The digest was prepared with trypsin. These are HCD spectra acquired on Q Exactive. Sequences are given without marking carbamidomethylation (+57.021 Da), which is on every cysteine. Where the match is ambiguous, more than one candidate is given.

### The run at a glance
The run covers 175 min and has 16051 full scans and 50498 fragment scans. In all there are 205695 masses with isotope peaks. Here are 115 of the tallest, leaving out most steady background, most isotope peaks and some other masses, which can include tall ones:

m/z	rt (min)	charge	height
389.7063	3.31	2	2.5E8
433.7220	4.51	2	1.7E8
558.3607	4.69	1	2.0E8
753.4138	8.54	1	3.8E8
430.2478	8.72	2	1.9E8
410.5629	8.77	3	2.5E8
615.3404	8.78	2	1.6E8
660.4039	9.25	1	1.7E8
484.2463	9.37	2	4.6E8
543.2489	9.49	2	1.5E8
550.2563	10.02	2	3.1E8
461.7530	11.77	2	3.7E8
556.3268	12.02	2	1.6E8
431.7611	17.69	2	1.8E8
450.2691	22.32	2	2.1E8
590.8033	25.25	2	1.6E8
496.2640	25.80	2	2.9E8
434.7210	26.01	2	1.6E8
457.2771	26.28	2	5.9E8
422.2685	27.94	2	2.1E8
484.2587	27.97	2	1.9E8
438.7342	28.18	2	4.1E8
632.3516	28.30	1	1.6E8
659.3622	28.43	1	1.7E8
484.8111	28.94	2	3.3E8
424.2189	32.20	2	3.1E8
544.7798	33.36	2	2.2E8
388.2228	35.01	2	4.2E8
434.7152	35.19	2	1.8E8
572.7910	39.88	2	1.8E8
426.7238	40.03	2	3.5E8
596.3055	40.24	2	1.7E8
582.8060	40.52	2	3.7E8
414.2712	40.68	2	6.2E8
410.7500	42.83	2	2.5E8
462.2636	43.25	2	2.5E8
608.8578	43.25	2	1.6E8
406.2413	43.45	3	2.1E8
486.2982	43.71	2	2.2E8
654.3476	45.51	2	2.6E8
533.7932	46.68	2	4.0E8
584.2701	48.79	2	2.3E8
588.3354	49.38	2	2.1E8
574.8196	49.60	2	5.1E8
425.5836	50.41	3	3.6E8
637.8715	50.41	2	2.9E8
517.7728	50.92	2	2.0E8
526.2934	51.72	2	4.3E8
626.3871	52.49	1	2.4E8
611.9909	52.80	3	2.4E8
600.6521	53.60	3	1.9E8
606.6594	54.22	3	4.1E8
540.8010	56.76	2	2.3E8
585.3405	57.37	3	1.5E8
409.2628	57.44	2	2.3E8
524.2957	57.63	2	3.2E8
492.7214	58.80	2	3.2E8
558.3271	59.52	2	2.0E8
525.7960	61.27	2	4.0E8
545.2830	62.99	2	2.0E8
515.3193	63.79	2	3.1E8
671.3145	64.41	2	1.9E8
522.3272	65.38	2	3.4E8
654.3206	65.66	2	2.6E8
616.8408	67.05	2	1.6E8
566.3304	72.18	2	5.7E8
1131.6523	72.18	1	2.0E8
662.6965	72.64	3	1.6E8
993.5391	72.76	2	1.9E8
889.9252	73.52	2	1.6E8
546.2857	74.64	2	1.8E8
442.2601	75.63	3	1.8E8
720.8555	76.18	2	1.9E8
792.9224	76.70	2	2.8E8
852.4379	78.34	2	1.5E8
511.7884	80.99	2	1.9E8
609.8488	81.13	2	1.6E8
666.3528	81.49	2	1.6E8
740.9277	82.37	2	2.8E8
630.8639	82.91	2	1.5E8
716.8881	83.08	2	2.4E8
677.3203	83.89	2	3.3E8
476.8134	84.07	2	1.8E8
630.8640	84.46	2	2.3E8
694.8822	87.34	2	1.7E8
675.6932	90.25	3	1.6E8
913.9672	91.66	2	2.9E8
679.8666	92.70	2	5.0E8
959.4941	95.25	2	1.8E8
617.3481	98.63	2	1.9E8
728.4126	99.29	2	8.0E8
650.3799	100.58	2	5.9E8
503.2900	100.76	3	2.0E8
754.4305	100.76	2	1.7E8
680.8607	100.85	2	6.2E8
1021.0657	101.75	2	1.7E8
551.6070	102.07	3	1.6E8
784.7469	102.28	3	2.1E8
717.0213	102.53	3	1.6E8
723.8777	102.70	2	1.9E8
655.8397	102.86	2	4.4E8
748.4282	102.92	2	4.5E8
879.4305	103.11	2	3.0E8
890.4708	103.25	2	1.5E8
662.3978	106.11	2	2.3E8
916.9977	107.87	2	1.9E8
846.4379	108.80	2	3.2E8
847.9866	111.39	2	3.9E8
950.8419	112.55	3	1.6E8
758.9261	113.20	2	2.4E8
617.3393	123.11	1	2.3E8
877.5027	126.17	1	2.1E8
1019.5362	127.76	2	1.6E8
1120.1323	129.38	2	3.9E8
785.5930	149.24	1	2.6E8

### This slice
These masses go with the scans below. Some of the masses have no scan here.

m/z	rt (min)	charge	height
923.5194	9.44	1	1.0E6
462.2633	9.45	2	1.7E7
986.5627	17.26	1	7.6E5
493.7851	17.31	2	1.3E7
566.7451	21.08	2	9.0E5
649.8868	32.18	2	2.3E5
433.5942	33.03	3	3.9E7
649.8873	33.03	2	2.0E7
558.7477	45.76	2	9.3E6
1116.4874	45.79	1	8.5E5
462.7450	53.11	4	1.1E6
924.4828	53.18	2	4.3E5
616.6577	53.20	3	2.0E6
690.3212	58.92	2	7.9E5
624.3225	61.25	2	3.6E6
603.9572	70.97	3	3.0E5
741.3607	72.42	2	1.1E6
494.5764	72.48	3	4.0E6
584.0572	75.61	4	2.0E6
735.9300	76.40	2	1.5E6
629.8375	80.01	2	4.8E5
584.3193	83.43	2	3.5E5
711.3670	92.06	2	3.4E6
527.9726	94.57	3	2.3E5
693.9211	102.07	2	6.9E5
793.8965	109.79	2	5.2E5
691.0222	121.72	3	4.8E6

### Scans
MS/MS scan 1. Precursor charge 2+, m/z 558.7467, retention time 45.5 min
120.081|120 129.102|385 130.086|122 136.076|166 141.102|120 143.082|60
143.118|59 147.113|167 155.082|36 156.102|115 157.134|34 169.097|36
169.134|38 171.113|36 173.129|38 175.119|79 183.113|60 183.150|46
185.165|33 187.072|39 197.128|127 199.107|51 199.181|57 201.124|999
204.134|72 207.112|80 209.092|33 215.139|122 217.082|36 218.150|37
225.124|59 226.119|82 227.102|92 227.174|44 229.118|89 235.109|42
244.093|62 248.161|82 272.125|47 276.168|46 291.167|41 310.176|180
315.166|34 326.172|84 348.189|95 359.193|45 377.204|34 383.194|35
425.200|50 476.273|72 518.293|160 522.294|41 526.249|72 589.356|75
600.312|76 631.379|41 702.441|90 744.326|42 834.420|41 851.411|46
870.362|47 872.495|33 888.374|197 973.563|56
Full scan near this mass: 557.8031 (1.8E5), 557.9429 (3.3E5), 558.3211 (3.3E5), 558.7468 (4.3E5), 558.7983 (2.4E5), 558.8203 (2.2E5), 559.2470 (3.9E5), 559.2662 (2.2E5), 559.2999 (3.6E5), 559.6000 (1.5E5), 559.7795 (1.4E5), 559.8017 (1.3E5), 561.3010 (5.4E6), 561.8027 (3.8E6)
Top candidate: DIGSSMTDYK (secure, 99%)
Annotated peaks:
m/z 129.102: y1-H2O
m/z 130.086: y1-NH3
m/z 136.076: imm(Y)
m/z 147.113: y1
m/z 201.124: a2
m/z 229.118: b2
m/z 310.176: y2
m/z 425.200: y3
m/z 526.249: y4
m/z 744.326: y6
m/z 870.362: y8-H2O
m/z 888.374: y8
Further peaks fit a co-eluting peptide: ELENIGLGSGK/2 at m/z 558.80, with y2 204.134, y3 291.167, y4 348.189, y6 518.293, y7 631.379

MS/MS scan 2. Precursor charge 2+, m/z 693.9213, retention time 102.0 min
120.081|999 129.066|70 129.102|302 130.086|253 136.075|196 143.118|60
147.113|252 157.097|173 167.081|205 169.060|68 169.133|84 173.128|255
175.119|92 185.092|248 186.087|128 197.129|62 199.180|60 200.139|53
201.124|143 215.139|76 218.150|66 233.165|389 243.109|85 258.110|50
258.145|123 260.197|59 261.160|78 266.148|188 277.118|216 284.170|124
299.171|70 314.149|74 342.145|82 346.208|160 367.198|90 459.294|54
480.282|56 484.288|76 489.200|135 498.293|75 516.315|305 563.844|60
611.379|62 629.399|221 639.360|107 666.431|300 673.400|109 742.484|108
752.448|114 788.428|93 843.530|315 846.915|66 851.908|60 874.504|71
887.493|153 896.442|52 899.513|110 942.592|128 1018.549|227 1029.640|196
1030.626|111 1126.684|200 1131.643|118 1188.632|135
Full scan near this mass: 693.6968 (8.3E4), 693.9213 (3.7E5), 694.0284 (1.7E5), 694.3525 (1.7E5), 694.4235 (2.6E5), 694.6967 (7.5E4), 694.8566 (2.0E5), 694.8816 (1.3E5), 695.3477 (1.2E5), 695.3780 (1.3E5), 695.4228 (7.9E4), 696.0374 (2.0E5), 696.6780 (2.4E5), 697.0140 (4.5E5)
Top candidate: FIPSVTLIGIGAAK (secure, 99%)
Annotated peaks:
m/z 120.081: imm(F)
m/z 129.066: int GA
m/z 129.102: y1-H2O
m/z 130.086: y1-NH3
m/z 147.113: y1
m/z 157.097: int PS-CO
m/z 167.081: int PS-H2O
m/z 185.092: int PS
m/z 197.129: int TL-H2O
m/z 200.139: y2-H2O
m/z 201.124: y2-NH3
m/z 215.139: int TL
m/z 218.150: y2
m/z 233.165: a2
m/z 261.160: b2
m/z 299.171: int GIGA
m/z 346.208: y4
m/z 459.294: y5
m/z 498.293: int PSVTL
m/z 516.315: y6
m/z 563.844: y12^2
m/z 611.379: y13-H2O^2
m/z 629.399: y7
m/z 742.484: y8
m/z 843.530: y9
m/z 942.592: y10
m/z 1029.640: y11
m/z 1126.684: y12

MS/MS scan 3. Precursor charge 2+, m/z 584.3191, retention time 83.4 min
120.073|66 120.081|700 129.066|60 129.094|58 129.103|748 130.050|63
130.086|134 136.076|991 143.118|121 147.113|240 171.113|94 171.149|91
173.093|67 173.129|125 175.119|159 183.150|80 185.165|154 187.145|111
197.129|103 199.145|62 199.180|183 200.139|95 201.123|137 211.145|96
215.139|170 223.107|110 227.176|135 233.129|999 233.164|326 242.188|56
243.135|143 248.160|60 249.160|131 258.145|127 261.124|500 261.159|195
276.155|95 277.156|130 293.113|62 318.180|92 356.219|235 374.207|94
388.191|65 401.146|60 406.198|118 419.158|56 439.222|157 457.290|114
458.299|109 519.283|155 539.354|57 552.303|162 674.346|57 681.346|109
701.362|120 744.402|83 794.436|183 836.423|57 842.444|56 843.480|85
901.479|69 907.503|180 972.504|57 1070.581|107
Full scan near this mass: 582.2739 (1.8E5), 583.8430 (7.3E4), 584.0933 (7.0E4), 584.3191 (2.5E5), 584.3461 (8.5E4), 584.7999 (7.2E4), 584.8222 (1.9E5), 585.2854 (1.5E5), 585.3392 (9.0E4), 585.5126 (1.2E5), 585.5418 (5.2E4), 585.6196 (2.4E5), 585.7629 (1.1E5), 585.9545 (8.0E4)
Top candidate: PYIIELYEK (secure, 99%)
Annotated peaks:
m/z 129.103: y1-H2O
m/z 130.086: y1-NH3
m/z 136.076: imm(Y)
m/z 147.113: y1
m/z 233.129: a2
m/z 258.145: y2-H2O
m/z 261.124: b2
m/z 276.155: y2
m/z 356.219: int IIE
m/z 374.207: b3
m/z 406.198: int ELY
m/z 439.222: y3
m/z 519.283: int YIIE
m/z 552.303: y4
m/z 681.346: y5
m/z 794.436: y6
m/z 907.503: y7
m/z 1070.581: y8

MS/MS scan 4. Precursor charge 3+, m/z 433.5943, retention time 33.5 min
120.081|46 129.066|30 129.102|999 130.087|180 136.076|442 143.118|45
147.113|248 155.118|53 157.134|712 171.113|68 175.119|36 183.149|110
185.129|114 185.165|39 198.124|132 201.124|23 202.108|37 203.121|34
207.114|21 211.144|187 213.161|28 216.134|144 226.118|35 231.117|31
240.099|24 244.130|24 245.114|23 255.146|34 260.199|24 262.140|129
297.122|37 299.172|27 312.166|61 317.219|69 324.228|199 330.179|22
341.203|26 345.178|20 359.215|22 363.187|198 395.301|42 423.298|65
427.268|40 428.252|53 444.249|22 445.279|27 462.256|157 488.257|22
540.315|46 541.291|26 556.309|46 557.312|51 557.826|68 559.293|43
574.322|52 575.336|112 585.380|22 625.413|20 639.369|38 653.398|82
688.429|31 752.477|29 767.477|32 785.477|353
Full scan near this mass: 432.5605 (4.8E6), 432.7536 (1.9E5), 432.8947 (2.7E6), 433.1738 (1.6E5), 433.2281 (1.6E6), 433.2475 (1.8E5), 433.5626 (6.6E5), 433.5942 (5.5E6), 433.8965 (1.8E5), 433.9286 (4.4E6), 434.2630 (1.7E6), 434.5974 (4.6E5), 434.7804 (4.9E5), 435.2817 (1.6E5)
Top candidate: ALGGSKPLLVTDK (secure, 99%)
Annotated peaks:
m/z 129.102: y1-H2O
m/z 130.087: y1-NH3
m/z 147.113: y1
m/z 157.134: a2
m/z 185.129: b2
m/z 244.130: y2-H2O
m/z 245.114: y2-NH3
m/z 262.140: y2
m/z 299.172: b4
m/z 324.228: int PLL
m/z 330.179: int GGSK
m/z 345.178: y3-H2O
m/z 363.187: y3
m/z 423.298: int PLLV
m/z 444.249: y4-H2O
m/z 462.256: y4
m/z 557.826: y11^2
m/z 575.336: y5
m/z 639.369: int PLLVTD
m/z 688.429: y6
m/z 785.477: y7
Further peaks fit a co-eluting peptide: KMVEAYEQGLK/3 at m/z 432.56, with y2 260.199, y3 317.219, y4 445.279, b4 488.257, b5 559.293, y5 574.322

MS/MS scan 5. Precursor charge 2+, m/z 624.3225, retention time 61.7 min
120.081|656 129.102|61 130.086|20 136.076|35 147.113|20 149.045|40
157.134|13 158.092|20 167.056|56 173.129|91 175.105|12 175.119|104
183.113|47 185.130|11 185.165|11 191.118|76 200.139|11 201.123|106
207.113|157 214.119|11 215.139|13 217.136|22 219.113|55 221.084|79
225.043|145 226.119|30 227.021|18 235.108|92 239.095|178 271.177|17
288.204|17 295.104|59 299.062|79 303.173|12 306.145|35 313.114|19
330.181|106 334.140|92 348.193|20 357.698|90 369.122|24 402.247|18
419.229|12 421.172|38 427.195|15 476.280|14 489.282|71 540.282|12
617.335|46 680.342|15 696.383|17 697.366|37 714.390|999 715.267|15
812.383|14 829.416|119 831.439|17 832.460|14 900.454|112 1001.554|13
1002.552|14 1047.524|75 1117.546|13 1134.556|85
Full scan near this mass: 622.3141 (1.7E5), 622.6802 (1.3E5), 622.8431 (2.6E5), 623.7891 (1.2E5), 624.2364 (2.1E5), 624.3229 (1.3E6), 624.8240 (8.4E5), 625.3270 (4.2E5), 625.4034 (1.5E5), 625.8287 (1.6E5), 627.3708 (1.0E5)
Top candidate: ISFADPQSNIR (secure, 99%)
Annotated peaks:
m/z 120.081: imm(F)
m/z 158.092: y1-NH3
m/z 173.129: a2
m/z 175.119: y1
m/z 183.113: b2-H2O
m/z 191.118: int FA-CO
m/z 201.123: b2
m/z 207.113: int SF-CO
m/z 219.113: int FA
m/z 226.119: int PQ
m/z 235.108: int SF
m/z 271.177: y2-NH3
m/z 288.204: y2
m/z 306.145: int SFA
m/z 330.181: b3-H2O
m/z 334.140: int FAD
m/z 348.193: b3
m/z 357.698: y6^2
m/z 402.247: y3
m/z 419.229: b4
m/z 421.172: int SFAD
m/z 427.195: int PQSN
m/z 489.282: y4
m/z 540.282: int PQSNI
m/z 617.335: y5
m/z 696.383: y6-H2O
m/z 697.366: y6-NH3
m/z 714.390: y6
m/z 812.383: y7-NH3
m/z 829.416: y7
m/z 900.454: y8
m/z 1047.524: y9
m/z 1134.556: y10

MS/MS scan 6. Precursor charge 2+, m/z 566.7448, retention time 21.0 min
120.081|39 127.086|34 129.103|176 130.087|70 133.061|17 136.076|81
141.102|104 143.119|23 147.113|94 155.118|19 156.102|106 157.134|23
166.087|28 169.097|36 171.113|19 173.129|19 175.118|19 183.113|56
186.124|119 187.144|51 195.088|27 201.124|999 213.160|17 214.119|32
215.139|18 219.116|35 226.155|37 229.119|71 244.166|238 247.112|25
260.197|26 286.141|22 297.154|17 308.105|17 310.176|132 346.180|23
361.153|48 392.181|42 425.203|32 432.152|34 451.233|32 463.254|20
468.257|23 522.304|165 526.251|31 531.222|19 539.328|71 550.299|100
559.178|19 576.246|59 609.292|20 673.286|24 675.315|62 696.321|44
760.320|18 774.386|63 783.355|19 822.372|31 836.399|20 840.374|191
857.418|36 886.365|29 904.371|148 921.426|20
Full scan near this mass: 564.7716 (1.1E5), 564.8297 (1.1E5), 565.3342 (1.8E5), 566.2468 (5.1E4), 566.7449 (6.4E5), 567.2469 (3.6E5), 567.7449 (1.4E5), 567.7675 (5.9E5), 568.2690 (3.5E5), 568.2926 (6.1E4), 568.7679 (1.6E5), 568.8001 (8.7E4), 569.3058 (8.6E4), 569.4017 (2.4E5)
Relative to scan 1, this peptide measures about 16.00 Da heavier. Recurring here: that scan's b2, y1, y2, y3 and y4. Shifted by that mass: that scan's y6 to 760.320, y8 to 904.371.
Top candidate: DIGSSM(ox)TDYK (secure, 99%)
Annotated peaks:
m/z 129.103: y1-H2O
m/z 130.087: y1-NH3
m/z 136.076: imm(Y)
m/z 143.119: int IG-CO
m/z 147.113: y1
m/z 171.113: int IG
m/z 201.124: a2
m/z 229.119: b2
m/z 286.141: b3
m/z 310.176: y2
m/z 425.203: y3
m/z 526.251: y4
m/z 609.292: y5-CH4SO
m/z 673.286: y5
m/z 696.321: y6-CH4SO
m/z 760.320: y6
m/z 783.355: y7-CH4SO
m/z 840.374: y8-CH4SO
m/z 886.365: y8-H2O
m/z 904.371: y8

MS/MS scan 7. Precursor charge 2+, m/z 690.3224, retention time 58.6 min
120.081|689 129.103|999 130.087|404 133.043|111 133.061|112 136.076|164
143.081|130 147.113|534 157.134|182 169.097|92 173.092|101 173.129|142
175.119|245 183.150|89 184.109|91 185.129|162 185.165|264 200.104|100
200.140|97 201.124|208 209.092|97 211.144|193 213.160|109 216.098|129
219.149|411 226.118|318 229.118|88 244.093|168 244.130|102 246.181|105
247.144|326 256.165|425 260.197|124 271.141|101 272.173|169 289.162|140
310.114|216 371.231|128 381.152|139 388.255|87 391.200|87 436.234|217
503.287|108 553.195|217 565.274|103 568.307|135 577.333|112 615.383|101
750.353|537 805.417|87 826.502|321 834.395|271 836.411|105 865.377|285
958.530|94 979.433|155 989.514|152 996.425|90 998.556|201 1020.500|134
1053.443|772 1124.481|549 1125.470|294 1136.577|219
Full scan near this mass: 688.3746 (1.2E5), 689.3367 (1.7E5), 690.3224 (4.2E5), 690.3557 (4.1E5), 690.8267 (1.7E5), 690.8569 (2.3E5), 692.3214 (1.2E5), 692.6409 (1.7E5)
Top candidate: AAIAGMDGQEFGGR (secure, 99%)
Annotated peaks:
m/z 120.081: imm(F)
m/z 143.081: b2
m/z 175.119: y1
m/z 256.165: b3
m/z 289.162: y3
m/z 436.234: y4
m/z 565.274: y5
m/z 750.353: y7
m/z 865.377: y8
m/z 996.425: y9
m/z 1053.443: y10
m/z 1124.481: y11

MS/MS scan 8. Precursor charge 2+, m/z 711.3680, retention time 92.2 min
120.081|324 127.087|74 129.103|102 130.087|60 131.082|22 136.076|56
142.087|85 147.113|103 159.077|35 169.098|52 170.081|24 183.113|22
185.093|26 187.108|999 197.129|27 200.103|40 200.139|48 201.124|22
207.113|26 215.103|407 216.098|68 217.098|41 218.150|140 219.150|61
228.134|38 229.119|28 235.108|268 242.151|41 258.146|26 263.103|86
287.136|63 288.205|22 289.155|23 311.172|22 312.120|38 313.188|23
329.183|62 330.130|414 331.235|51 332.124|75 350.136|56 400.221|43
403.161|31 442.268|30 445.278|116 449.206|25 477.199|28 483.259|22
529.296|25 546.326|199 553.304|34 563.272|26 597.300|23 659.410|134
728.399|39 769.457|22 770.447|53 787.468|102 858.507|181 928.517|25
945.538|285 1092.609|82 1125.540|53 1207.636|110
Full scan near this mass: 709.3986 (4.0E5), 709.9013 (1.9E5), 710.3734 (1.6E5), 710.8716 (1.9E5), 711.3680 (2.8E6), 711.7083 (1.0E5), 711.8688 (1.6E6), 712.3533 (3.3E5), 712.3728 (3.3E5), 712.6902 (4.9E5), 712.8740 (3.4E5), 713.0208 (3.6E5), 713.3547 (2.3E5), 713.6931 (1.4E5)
Top candidate: DVDFSAQLTNIAK (secure, 99%)
Annotated peaks:
m/z 120.081: imm(F)
m/z 129.103: y1-H2O
m/z 130.087: y1-NH3
m/z 131.082: int SA-CO
m/z 147.113: y1
m/z 159.077: int SA
m/z 187.108: a2
m/z 200.103: int AQ
m/z 200.139: y2-H2O
m/z 201.124: y2-NH3
m/z 207.113: int FS-CO
m/z 215.103: b2
m/z 216.098: int TN
m/z 217.098: int FS-H2O
m/z 218.150: y2
m/z 228.134: int NI
m/z 235.108: int FS
m/z 242.151: int QL
m/z 263.103: int DF
m/z 287.136: int SAQ
m/z 311.172: int LTN-H2O
m/z 312.120: b3-H2O
m/z 313.188: int AQL
m/z 329.183: int LTN
m/z 330.130: b3
m/z 331.235: y3
m/z 332.124: int DFS-H2O
m/z 350.136: int DFS
m/z 400.221: int SAQL
m/z 442.268: int LTNI
m/z 445.278: y4
m/z 449.206: a4
m/z 477.199: b4
m/z 529.296: y5-NH3
m/z 546.326: y5
m/z 659.410: y6
m/z 769.457: y7-H2O
m/z 770.447: y7-NH3
m/z 787.468: y7
m/z 858.507: y8
m/z 928.517: y9-NH3
m/z 945.538: y9
m/z 1092.609: y10
m/z 1207.636: y11

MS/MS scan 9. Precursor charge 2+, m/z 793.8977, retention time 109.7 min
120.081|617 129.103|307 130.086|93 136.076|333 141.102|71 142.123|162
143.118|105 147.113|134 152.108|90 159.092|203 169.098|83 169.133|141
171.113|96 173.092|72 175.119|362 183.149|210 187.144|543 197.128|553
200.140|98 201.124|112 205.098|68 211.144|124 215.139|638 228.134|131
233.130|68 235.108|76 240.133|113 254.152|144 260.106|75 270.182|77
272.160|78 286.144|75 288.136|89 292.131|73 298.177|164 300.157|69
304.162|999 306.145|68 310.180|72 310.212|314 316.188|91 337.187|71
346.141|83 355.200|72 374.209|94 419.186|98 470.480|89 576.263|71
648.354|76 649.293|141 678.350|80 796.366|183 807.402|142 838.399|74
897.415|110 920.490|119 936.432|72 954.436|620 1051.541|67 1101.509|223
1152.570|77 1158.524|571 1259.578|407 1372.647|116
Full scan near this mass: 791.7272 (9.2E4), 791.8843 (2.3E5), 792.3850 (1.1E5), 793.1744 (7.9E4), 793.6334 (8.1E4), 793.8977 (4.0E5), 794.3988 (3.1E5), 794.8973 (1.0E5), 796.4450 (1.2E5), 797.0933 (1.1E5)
Top candidate: ITLTGFGTFMVDER (secure, 99%)
Annotated peaks:
m/z 120.081: imm(F)
m/z 175.119: y1
m/z 187.144: a2
m/z 197.128: b2-H2O
m/z 205.098: int GF
m/z 215.139: b2
m/z 254.152: int LTG-H2O
m/z 272.160: int LTG
m/z 288.136: int TGF-H2O
m/z 298.177: int TLT-H2O
m/z 304.162: y2
m/z 306.145: int TGF
m/z 310.212: b3-H2O
m/z 316.188: int TLT
m/z 346.141: int MVD
m/z 419.186: y3
m/z 649.293: y5
m/z 796.366: y6
m/z 897.415: y7
m/z 920.490: b9-H2O
m/z 936.432: y8-H2O
m/z 954.436: y8
m/z 1101.509: y9
m/z 1158.524: y10
m/z 1259.578: y11
m/z 1372.647: y12

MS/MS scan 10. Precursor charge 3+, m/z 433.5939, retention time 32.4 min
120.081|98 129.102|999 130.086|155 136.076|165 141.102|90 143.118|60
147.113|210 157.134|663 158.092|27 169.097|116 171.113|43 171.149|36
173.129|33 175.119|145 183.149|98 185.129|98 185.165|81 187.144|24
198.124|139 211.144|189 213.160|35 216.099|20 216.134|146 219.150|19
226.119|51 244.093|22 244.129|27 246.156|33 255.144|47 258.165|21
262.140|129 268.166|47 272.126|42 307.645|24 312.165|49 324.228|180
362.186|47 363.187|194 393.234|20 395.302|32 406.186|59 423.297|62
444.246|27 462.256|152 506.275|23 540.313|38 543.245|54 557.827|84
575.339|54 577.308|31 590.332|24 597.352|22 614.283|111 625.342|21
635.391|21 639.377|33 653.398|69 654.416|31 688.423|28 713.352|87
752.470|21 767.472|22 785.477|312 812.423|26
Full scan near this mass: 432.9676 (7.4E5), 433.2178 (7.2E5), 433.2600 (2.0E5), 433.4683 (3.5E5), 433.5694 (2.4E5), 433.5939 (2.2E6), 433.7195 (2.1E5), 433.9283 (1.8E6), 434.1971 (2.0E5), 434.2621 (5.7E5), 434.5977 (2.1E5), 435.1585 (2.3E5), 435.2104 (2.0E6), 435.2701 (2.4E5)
Same precursor as scan 4. Shared peaks include that scan's y1, y2, y3, y4, y5, y6, y7 and y11^2.
Top candidate: ALGGSKPLLVTDK (secure, 99%)
Annotated peaks:
m/z 129.102: y1-H2O
m/z 130.086: y1-NH3
m/z 147.113: y1
m/z 157.134: a2
m/z 185.129: b2
m/z 244.129: y2-H2O
m/z 262.140: y2
m/z 324.228: int PLL
m/z 363.187: y3
m/z 423.297: int PLLV
m/z 444.246: y4-H2O
m/z 462.256: y4
m/z 557.827: y11^2
m/z 575.339: y5
m/z 688.423: y6
m/z 767.472: y7-H2O
m/z 785.477: y7

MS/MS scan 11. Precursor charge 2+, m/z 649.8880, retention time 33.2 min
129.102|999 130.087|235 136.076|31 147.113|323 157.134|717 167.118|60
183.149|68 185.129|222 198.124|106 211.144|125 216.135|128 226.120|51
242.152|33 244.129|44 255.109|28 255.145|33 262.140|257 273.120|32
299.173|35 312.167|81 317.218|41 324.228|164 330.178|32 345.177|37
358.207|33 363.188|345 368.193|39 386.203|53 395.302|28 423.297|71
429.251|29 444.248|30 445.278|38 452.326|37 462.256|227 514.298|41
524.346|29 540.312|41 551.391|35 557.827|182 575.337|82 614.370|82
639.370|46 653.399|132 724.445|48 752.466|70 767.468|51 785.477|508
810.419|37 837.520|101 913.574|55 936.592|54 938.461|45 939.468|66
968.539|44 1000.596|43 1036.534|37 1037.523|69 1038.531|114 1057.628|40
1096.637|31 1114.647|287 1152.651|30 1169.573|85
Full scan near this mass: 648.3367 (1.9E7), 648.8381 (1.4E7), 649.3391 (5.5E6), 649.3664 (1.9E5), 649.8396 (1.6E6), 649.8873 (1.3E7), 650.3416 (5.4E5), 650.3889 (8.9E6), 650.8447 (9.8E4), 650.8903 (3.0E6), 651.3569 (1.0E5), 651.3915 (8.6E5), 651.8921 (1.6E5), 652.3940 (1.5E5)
Same neutral mass as scan 4, at another charge and at about the same time. Recurring here: scan 4's b4, y1, y2, y3, y4, y5, y7 and y11^2.
Top candidate: ALGGSKPLLVTDK (secure, 99%)
Annotated peaks:
m/z 129.102: y1-H2O
m/z 130.087: y1-NH3
m/z 147.113: y1
m/z 157.134: a2
m/z 167.118: b2-H2O
m/z 183.149: int PL-CO
m/z 185.129: b2
m/z 198.124: int SK-H2O
m/z 211.144: int PL
m/z 216.135: int SK
m/z 242.152: b3
m/z 244.129: y2-H2O
m/z 262.140: y2
m/z 299.173: b4
m/z 324.228: int PLL
m/z 330.178: int GGSK
m/z 345.177: y3-H2O
m/z 358.207: a5
m/z 363.188: y3
m/z 368.193: b5-H2O
m/z 386.203: b5
m/z 423.297: int PLLV
m/z 444.248: y4-H2O
m/z 452.326: int KPLL
m/z 462.256: y4
m/z 514.298: b6
m/z 524.346: int PLLVT
m/z 557.827: y11^2
m/z 575.337: y5
m/z 614.370: y12^2
m/z 639.370: int PLLVTD
m/z 767.468: y7-H2O
m/z 785.477: y7
m/z 837.520: b9
m/z 913.574: y8
m/z 936.592: b10
m/z 1000.596: y9
m/z 1057.628: y10
m/z 1096.637: y11-H2O
m/z 1114.647: y11

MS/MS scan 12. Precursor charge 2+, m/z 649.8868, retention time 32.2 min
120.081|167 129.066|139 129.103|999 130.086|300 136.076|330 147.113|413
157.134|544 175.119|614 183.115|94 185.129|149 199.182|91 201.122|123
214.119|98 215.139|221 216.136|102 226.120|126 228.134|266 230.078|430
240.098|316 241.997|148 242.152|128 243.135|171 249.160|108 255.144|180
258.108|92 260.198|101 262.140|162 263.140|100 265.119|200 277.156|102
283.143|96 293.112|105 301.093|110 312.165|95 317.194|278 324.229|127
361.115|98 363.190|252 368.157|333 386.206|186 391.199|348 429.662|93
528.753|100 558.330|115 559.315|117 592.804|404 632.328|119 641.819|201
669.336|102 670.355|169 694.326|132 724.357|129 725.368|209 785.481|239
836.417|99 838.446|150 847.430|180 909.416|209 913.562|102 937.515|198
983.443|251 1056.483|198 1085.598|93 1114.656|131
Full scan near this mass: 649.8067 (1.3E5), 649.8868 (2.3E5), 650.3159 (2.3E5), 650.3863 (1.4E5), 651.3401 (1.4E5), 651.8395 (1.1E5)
Same neutral mass as scan 10, at another charge and at about the same time. Recurring here: scan 10's b2, y1, y2, y3 and y7.
Top candidate: ALGGSKPLLVTDK (secure, 99%)
Annotated peaks:
m/z 129.103: y1-H2O
m/z 130.086: y1-NH3
m/z 147.113: y1
m/z 157.134: a2
m/z 185.129: b2
m/z 228.134: int LGG
m/z 242.152: b3
m/z 262.140: y2
m/z 324.229: int PLL
m/z 363.190: y3
m/z 386.206: b5
m/z 785.481: y7
m/z 913.562: y8
m/z 1114.656: y11

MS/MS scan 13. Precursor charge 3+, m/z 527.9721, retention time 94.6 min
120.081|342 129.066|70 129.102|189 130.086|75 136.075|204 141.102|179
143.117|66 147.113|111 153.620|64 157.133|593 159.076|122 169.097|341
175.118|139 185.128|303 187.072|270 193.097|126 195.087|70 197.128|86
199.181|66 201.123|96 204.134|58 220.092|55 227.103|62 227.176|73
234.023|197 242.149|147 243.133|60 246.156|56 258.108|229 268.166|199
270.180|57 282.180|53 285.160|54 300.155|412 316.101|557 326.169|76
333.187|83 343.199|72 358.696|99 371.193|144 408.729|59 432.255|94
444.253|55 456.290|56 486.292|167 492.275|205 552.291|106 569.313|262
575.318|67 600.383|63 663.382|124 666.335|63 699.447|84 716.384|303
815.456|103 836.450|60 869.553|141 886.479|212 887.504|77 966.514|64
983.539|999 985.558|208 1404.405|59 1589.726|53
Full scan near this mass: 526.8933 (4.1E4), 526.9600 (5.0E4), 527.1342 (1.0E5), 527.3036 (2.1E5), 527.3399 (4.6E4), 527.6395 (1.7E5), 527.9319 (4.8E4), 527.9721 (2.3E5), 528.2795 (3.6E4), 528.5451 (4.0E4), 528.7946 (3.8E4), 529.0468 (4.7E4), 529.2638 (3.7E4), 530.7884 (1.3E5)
Top candidate: IAGELLPAVFHVSAR with an M+2 precursor (secure, 99%)
Annotated peaks:
m/z 120.081: imm(F)
m/z 129.066: int AG
m/z 141.102: int PA-CO
m/z 157.133: a2
m/z 159.076: int SA
m/z 169.097: int PA
m/z 175.118: y1
m/z 185.128: b2
m/z 187.072: int GE
m/z 199.181: int LL-CO
m/z 227.176: int LL
m/z 242.149: b3
m/z 243.133: int EL
m/z 246.156: y2
m/z 258.108: int AGE
m/z 268.166: int PAV
m/z 282.180: int LPA
m/z 285.160: y5^2
m/z 300.155: int GEL
m/z 333.187: y3
m/z 343.199: a4
m/z 358.696: y6^2
m/z 371.193: b4
m/z 432.255: y4
m/z 492.275: y9^2
m/z 552.291: y5-NH3
m/z 569.313: y5
m/z 716.384: y6
m/z 815.456: y7
m/z 886.479: y8
m/z 966.514: y9-NH3
m/z 983.539: y9

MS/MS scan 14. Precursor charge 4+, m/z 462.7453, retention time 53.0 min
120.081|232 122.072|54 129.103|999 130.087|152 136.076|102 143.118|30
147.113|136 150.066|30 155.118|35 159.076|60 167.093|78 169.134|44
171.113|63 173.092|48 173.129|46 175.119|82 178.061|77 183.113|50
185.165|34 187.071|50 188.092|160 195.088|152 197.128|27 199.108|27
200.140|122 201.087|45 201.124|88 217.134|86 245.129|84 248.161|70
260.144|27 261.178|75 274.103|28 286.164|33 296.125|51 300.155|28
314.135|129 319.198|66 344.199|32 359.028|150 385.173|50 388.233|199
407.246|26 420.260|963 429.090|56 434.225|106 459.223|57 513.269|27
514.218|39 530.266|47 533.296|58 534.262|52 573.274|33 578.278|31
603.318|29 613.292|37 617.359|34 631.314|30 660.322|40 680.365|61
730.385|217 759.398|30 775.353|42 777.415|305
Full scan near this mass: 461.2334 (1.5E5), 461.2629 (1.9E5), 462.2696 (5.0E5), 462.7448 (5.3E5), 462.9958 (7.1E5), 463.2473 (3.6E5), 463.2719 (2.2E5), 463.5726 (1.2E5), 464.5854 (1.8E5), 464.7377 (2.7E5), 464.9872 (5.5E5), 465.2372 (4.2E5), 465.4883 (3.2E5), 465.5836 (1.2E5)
Top candidate: MKPTDAEVAKPFVDATK (secure, 99%)
Annotated peaks:
m/z 120.081: imm(F)
m/z 129.103: y1-H2O
m/z 130.087: y1-NH3
m/z 147.113: y1
m/z 248.161: y2
m/z 260.144: b2
m/z 319.198: y3
m/z 434.225: y4
m/z 533.296: y5
m/z 573.274: b5
m/z 680.365: y6
m/z 759.398: y7-H2O
m/z 777.415: y7

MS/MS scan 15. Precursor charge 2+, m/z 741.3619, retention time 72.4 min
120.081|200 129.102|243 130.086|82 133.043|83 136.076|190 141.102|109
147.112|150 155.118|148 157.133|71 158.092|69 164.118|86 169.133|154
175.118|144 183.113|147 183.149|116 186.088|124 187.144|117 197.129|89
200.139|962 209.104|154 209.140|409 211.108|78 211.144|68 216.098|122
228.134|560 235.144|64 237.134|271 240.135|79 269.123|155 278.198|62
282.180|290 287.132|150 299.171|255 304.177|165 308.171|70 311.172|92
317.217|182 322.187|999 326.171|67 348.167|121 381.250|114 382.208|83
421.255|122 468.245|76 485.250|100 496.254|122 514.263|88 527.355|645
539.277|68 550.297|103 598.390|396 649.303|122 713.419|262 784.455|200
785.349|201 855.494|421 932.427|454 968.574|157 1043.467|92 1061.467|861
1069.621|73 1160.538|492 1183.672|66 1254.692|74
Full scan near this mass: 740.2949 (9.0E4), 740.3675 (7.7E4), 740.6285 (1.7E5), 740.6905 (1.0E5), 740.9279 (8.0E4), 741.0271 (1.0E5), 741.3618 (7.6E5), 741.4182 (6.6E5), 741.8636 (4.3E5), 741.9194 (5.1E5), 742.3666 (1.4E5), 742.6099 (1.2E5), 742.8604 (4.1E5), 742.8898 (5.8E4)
Top candidate: LAHVEFGGGEYFR (secure, 99%)
Annotated peaks:
m/z 120.081: imm(F)
m/z 136.076: imm(Y)
m/z 157.133: a2
m/z 158.092: y1-NH3
m/z 175.118: y1
m/z 304.177: b3-H2O
m/z 308.171: int AHV
m/z 322.187: b3
m/z 421.255: b4
m/z 485.250: y3
m/z 550.297: b5
m/z 649.303: y11^2
m/z 785.349: y7
m/z 932.427: y8
m/z 1061.467: y9
m/z 1160.538: b11

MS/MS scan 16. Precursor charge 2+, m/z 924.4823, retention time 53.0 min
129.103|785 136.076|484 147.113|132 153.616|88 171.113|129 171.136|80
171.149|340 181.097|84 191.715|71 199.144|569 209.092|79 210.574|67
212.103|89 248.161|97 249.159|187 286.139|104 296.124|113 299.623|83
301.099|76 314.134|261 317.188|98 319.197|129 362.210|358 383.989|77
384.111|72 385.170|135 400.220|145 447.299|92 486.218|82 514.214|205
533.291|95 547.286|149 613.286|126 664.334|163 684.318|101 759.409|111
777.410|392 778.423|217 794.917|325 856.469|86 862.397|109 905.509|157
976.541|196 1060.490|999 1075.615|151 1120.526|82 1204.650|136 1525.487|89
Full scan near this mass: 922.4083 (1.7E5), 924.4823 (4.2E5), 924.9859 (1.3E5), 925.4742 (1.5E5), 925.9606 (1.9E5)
Same neutral mass as scan 14, at another charge and at about the same time. Shared peaks include that scan's y1, y2, y3, y5 and y7.
Top candidate: MKPTDAEVAKPFVDATK (secure, 99%)
Annotated peaks:
m/z 129.103: y1-H2O
m/z 147.113: y1
m/z 248.161: y2
m/z 286.139: int VDA
m/z 296.124: int PTD-H2O
m/z 314.134: int PTD
m/z 319.197: y3
m/z 385.170: int PTDA
m/z 514.214: int PTDAE
m/z 533.291: y5
m/z 613.286: int PTDAEV
m/z 759.409: y7-H2O
m/z 777.410: y7
m/z 794.917: y15^2
m/z 905.509: y8
m/z 976.541: y9
m/z 1075.615: y10
m/z 1204.650: y11

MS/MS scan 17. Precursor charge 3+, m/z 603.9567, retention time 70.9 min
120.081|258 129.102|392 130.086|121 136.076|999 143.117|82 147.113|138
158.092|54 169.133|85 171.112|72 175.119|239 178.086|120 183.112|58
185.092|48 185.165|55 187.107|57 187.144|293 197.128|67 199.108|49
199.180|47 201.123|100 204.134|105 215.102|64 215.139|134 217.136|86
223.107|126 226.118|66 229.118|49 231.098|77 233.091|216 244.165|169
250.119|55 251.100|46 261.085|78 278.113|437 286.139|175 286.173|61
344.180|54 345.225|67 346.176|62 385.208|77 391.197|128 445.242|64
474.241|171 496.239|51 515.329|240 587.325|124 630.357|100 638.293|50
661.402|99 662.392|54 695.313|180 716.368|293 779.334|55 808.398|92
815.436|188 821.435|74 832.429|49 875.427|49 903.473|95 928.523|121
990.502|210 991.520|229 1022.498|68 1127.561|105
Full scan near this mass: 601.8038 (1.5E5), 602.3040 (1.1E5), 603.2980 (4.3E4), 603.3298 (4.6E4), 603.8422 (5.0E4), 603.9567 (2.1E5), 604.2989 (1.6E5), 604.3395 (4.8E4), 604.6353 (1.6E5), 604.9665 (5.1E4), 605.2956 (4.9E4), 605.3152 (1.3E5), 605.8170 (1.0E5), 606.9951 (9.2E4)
Top candidate: YSSPTFHSAAMDGIAVR (secure, 98%)
Annotated peaks:
m/z 120.081: imm(F)
m/z 136.076: imm(Y)
m/z 158.092: y1-NH3
m/z 175.119: y1
m/z 223.107: a2
m/z 233.091: b2-H2O
m/z 251.100: b2
m/z 286.139: int SPT
m/z 345.225: y3
m/z 346.176: int PTF
m/z 515.329: y5
m/z 630.357: y6
m/z 832.429: y8
m/z 903.473: y9
m/z 990.502: y10
m/z 1127.561: y11

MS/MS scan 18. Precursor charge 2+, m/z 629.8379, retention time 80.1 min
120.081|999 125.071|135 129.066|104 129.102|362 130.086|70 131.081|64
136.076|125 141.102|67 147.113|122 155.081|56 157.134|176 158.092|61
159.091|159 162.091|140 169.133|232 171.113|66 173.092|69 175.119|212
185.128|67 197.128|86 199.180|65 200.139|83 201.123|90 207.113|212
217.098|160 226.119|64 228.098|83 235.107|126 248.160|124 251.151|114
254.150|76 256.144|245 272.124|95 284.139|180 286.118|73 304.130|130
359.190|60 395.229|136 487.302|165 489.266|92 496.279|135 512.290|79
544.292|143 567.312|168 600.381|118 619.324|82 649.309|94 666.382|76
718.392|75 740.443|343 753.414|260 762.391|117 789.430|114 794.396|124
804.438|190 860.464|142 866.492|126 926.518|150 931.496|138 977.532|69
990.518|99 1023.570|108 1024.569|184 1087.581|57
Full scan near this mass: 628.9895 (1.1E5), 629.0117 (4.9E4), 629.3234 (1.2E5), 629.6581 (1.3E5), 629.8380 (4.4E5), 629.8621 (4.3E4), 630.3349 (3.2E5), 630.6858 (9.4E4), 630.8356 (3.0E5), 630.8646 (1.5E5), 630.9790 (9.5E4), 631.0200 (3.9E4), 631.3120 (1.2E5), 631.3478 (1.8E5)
Top candidate: FSSALSVATFTK (secure, 99%)
Annotated peaks:
m/z 120.081: imm(F)
m/z 129.102: y1-H2O
m/z 130.086: y1-NH3
m/z 147.113: y1
m/z 207.113: a2
m/z 217.098: b2-H2O
m/z 235.107: b2
m/z 248.160: y2
m/z 304.130: b3-H2O
m/z 359.190: int SSAL
m/z 395.229: y3
m/z 496.279: y4
m/z 567.312: y5
m/z 666.382: y6
m/z 753.414: y7
m/z 866.492: y8
m/z 1024.569: y10

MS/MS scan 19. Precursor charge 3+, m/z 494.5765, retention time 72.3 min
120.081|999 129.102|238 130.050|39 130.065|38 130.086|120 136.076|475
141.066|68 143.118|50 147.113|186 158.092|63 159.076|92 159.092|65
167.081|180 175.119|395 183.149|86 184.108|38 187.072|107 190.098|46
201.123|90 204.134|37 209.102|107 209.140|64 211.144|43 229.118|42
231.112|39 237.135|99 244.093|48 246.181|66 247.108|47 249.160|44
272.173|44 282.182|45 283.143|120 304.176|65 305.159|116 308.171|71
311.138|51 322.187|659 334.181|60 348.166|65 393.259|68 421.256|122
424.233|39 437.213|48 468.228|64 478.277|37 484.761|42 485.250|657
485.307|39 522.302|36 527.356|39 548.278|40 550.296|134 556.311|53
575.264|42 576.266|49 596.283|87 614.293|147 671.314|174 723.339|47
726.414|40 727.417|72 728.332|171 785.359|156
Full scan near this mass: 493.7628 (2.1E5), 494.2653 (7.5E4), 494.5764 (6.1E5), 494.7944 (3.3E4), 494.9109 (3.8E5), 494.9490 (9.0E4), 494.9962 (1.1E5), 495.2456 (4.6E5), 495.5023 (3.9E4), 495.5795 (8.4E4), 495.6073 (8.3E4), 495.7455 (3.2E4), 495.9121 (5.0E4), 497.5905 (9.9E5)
The same neutral mass as scan 15, at another charge and at about the same time. Recurring here: that scan's b3, b4, b5, y1, y3 and y7.
Top candidate: LAHVEFGGGEYFR (secure, 99%)
Annotated peaks:
m/z 120.081: imm(F)
m/z 136.076: imm(Y)
m/z 158.092: y1-NH3
m/z 159.076: int GE-CO
m/z 175.119: y1
m/z 187.072: int GE
m/z 201.123: int VE-CO
m/z 209.102: int AH
m/z 209.140: int HV-CO
m/z 229.118: int VE
m/z 237.135: int HV
m/z 244.093: int GGE
m/z 283.143: int YF-CO
m/z 304.176: b3-H2O
m/z 305.159: y2-NH3
m/z 308.171: int AHV
m/z 311.138: int YF
m/z 322.187: b3
m/z 393.259: a4
m/z 421.256: b4
m/z 437.213: int AHVE
m/z 468.228: y3-NH3
m/z 485.250: y3
m/z 522.302: a5
m/z 550.296: b5
m/z 596.283: y4-H2O
m/z 614.293: y4
m/z 671.314: y5
m/z 728.332: y6
m/z 785.359: y7

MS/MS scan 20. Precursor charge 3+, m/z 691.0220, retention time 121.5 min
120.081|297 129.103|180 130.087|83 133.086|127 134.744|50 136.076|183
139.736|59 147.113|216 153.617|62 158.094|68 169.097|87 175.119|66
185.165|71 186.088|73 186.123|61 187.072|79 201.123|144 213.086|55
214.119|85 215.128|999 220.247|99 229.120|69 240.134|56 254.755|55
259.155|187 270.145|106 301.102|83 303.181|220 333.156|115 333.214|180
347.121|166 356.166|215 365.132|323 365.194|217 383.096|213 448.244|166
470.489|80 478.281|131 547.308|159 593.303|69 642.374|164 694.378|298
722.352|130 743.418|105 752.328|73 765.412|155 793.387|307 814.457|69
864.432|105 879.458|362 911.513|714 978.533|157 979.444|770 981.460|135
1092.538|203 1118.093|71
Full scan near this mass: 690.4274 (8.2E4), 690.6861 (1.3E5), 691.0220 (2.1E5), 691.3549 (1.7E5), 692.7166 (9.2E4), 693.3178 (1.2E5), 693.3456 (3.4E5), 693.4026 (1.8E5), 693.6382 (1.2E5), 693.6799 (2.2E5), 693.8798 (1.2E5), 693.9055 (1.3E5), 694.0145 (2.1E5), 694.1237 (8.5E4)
Top candidate: DLHIDEAADIVNAFVDSVK (probable, 90%)
Annotated peaks:
m/z 120.081: imm(F)
m/z 129.103: y1-H2O
m/z 130.087: y1-NH3
m/z 147.113: y1
m/z 201.123: a2
m/z 229.120: b2
m/z 240.134: b4^2
m/z 333.156: int NAF
m/z 333.214: y3
m/z 448.244: y4
m/z 547.308: y5
m/z 694.378: y6
m/z 765.412: y7
m/z 879.458: y8
m/z 978.533: y9

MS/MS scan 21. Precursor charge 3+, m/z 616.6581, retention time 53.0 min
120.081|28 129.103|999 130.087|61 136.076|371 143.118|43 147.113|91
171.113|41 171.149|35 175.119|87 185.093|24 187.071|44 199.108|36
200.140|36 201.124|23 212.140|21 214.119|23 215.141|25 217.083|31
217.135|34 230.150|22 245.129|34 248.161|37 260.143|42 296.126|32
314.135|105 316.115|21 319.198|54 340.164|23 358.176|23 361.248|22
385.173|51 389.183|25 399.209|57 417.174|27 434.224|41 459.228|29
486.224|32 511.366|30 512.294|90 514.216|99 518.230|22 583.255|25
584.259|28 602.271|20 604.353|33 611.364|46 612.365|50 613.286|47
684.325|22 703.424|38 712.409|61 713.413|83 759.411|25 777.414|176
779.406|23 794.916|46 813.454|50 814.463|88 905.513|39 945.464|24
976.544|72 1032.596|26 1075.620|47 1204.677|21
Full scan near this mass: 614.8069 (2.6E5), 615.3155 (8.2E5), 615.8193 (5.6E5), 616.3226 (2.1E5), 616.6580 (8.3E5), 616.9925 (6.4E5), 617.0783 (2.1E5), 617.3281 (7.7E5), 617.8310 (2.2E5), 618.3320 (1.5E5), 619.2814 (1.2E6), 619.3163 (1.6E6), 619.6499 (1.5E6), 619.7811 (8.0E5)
The same neutral mass as scan 14, at another charge and at about the same time. Shared peaks include that scan's b2, y1, y2, y3, y4 and y7.
Top candidate: MKPTDAEVAKPFVDATK (secure, 99%)
Annotated peaks:
m/z 120.081: imm(F)
m/z 129.103: y1-H2O
m/z 130.087: y1-NH3
m/z 147.113: y1
m/z 230.150: y2-H2O
m/z 248.161: y2
m/z 260.143: b2
m/z 296.126: int PTD-H2O
m/z 314.135: int PTD
m/z 316.115: int DAE
m/z 319.198: y3
m/z 385.173: int PTDA
m/z 434.224: y4
m/z 459.228: int PFVD
m/z 514.216: int PTDAE
m/z 613.286: int PTDAEV
m/z 759.411: y7-H2O
m/z 777.414: y7
m/z 794.916: y15^2
m/z 905.513: y8
m/z 976.544: y9
m/z 1075.620: y10

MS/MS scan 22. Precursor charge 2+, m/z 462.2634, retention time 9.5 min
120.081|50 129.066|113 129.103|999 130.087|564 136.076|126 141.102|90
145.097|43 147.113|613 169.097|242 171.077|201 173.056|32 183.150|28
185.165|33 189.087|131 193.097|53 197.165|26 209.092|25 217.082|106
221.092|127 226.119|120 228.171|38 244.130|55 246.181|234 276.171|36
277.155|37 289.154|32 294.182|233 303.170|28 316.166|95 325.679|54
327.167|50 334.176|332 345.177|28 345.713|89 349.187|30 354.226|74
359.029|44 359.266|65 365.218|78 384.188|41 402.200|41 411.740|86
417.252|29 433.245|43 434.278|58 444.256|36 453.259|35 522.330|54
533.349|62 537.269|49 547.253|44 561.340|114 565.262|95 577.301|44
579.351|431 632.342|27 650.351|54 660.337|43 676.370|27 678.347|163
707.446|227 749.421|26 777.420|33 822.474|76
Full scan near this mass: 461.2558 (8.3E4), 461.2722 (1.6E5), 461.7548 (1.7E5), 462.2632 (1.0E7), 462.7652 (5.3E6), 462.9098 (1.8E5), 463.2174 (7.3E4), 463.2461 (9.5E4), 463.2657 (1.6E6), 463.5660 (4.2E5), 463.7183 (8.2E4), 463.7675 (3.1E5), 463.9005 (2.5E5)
Top candidate: TDKGYLVK (secure, 99%)
Annotated peaks:
m/z 129.103: y1-H2O
m/z 130.087: y1-NH3
m/z 136.076: imm(Y)
m/z 147.113: y1
m/z 189.087: a2
m/z 193.097: int GY-CO
m/z 217.082: b2
m/z 221.092: int GY
m/z 228.171: y2-H2O
m/z 244.130: int DK
m/z 246.181: y2
m/z 277.155: int YL
m/z 327.167: b3-H2O
m/z 334.176: int GYL
m/z 345.177: b3
m/z 345.713: y6-NH3^2
m/z 349.187: int KGY
m/z 354.226: y6^2
m/z 359.266: y3
m/z 384.188: b4-H2O
m/z 402.200: b4
m/z 411.740: y7^2
m/z 433.245: int GYLV
m/z 453.259: parent-H2O^2
m/z 522.330: y4
m/z 537.269: a5
m/z 547.253: b5-H2O
m/z 565.262: b5
m/z 579.351: y5
m/z 650.351: a6
m/z 660.337: b6-H2O
m/z 678.347: b6
m/z 707.446: y6
m/z 749.421: a7
m/z 777.420: b7
m/z 822.474: y7

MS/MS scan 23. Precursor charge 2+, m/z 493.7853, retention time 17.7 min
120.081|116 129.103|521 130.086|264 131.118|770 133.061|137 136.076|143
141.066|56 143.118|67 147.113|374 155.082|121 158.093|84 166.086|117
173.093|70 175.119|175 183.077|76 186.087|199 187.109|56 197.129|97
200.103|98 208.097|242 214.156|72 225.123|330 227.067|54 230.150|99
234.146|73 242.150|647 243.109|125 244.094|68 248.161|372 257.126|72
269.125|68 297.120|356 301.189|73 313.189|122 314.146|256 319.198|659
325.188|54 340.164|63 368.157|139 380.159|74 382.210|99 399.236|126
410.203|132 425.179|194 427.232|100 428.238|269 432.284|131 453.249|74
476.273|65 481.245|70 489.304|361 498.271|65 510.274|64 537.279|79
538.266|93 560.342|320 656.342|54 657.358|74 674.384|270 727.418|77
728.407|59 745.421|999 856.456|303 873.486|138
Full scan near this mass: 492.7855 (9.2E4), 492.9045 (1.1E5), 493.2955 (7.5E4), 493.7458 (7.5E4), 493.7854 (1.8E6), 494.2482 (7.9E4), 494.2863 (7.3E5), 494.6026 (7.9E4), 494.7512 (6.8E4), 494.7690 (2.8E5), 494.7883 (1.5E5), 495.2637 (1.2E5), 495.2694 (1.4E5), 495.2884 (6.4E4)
Top candidate: IQANAGIATK (secure, 99%)
Annotated peaks:
m/z 129.103: y1-H2O
m/z 130.086: y1-NH3
m/z 147.113: y1
m/z 155.082: int AT-H2O
m/z 158.093: int AN-CO
m/z 173.093: int AT
m/z 186.087: int AN
m/z 200.103: int QA
m/z 214.156: a2
m/z 225.123: b2-NH3
m/z 230.150: y2-H2O
m/z 242.150: b2
m/z 243.109: int NAG
m/z 248.161: y2
m/z 257.126: int ANA
m/z 301.189: y3-H2O
m/z 313.189: b3
m/z 314.146: int QAN
m/z 319.198: y3
m/z 399.236: a4
m/z 410.203: b4-NH3
m/z 427.232: b4
m/z 428.238: y9-H2O^2
m/z 432.284: y4
m/z 481.245: b5-NH3
m/z 489.304: y5
m/z 498.271: b5
m/z 537.279: b6-H2O
m/z 538.266: b6-NH3
m/z 560.342: y6
m/z 657.358: y7-NH3
m/z 674.384: y7
m/z 727.418: y8-H2O
m/z 745.421: y8
m/z 856.456: y9-NH3
m/z 873.486: y9

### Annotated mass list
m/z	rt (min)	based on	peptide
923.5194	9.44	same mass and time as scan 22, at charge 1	TDKGYLVK
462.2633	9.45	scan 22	TDKGYLVK
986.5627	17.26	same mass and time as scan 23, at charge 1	IQANAGIATK
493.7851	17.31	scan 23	IQANAGIATK
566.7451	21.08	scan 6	DIGSSM(ox)TDYK
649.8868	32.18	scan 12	ALGGSKPLLVTDK
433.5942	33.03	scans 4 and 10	ALGGSKPLLVTDK
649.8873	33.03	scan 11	ALGGSKPLLVTDK
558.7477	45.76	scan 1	DIGSSMTDYK
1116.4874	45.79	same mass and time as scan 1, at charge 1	DIGSSMTDYK
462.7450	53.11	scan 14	MKPTDAEVAKPFVDATK
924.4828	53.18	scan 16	MKPTDAEVAKPFVDATK
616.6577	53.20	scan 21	MKPTDAEVAKPFVDATK
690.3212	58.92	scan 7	AAIAGMDGQEFGGR
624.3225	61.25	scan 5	ISFADPQSNIR
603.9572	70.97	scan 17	YSSPTFHSAAMDGIAVR
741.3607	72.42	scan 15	LAHVEFGGGEYFR
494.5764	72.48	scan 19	LAHVEFGGGEYFR
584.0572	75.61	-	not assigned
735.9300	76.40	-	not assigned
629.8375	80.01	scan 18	FSSALSVATFTK
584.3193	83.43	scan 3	PYIIELYEK
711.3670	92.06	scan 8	DVDFSAQLTNIAK
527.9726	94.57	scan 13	IAGELLPAVFHVSAR with an M+2 precursor
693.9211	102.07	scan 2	FIPSVTLIGIGAAK
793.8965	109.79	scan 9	ITLTGFGTFMVDER
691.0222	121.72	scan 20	DLHIDEAADIVNAFVDSVK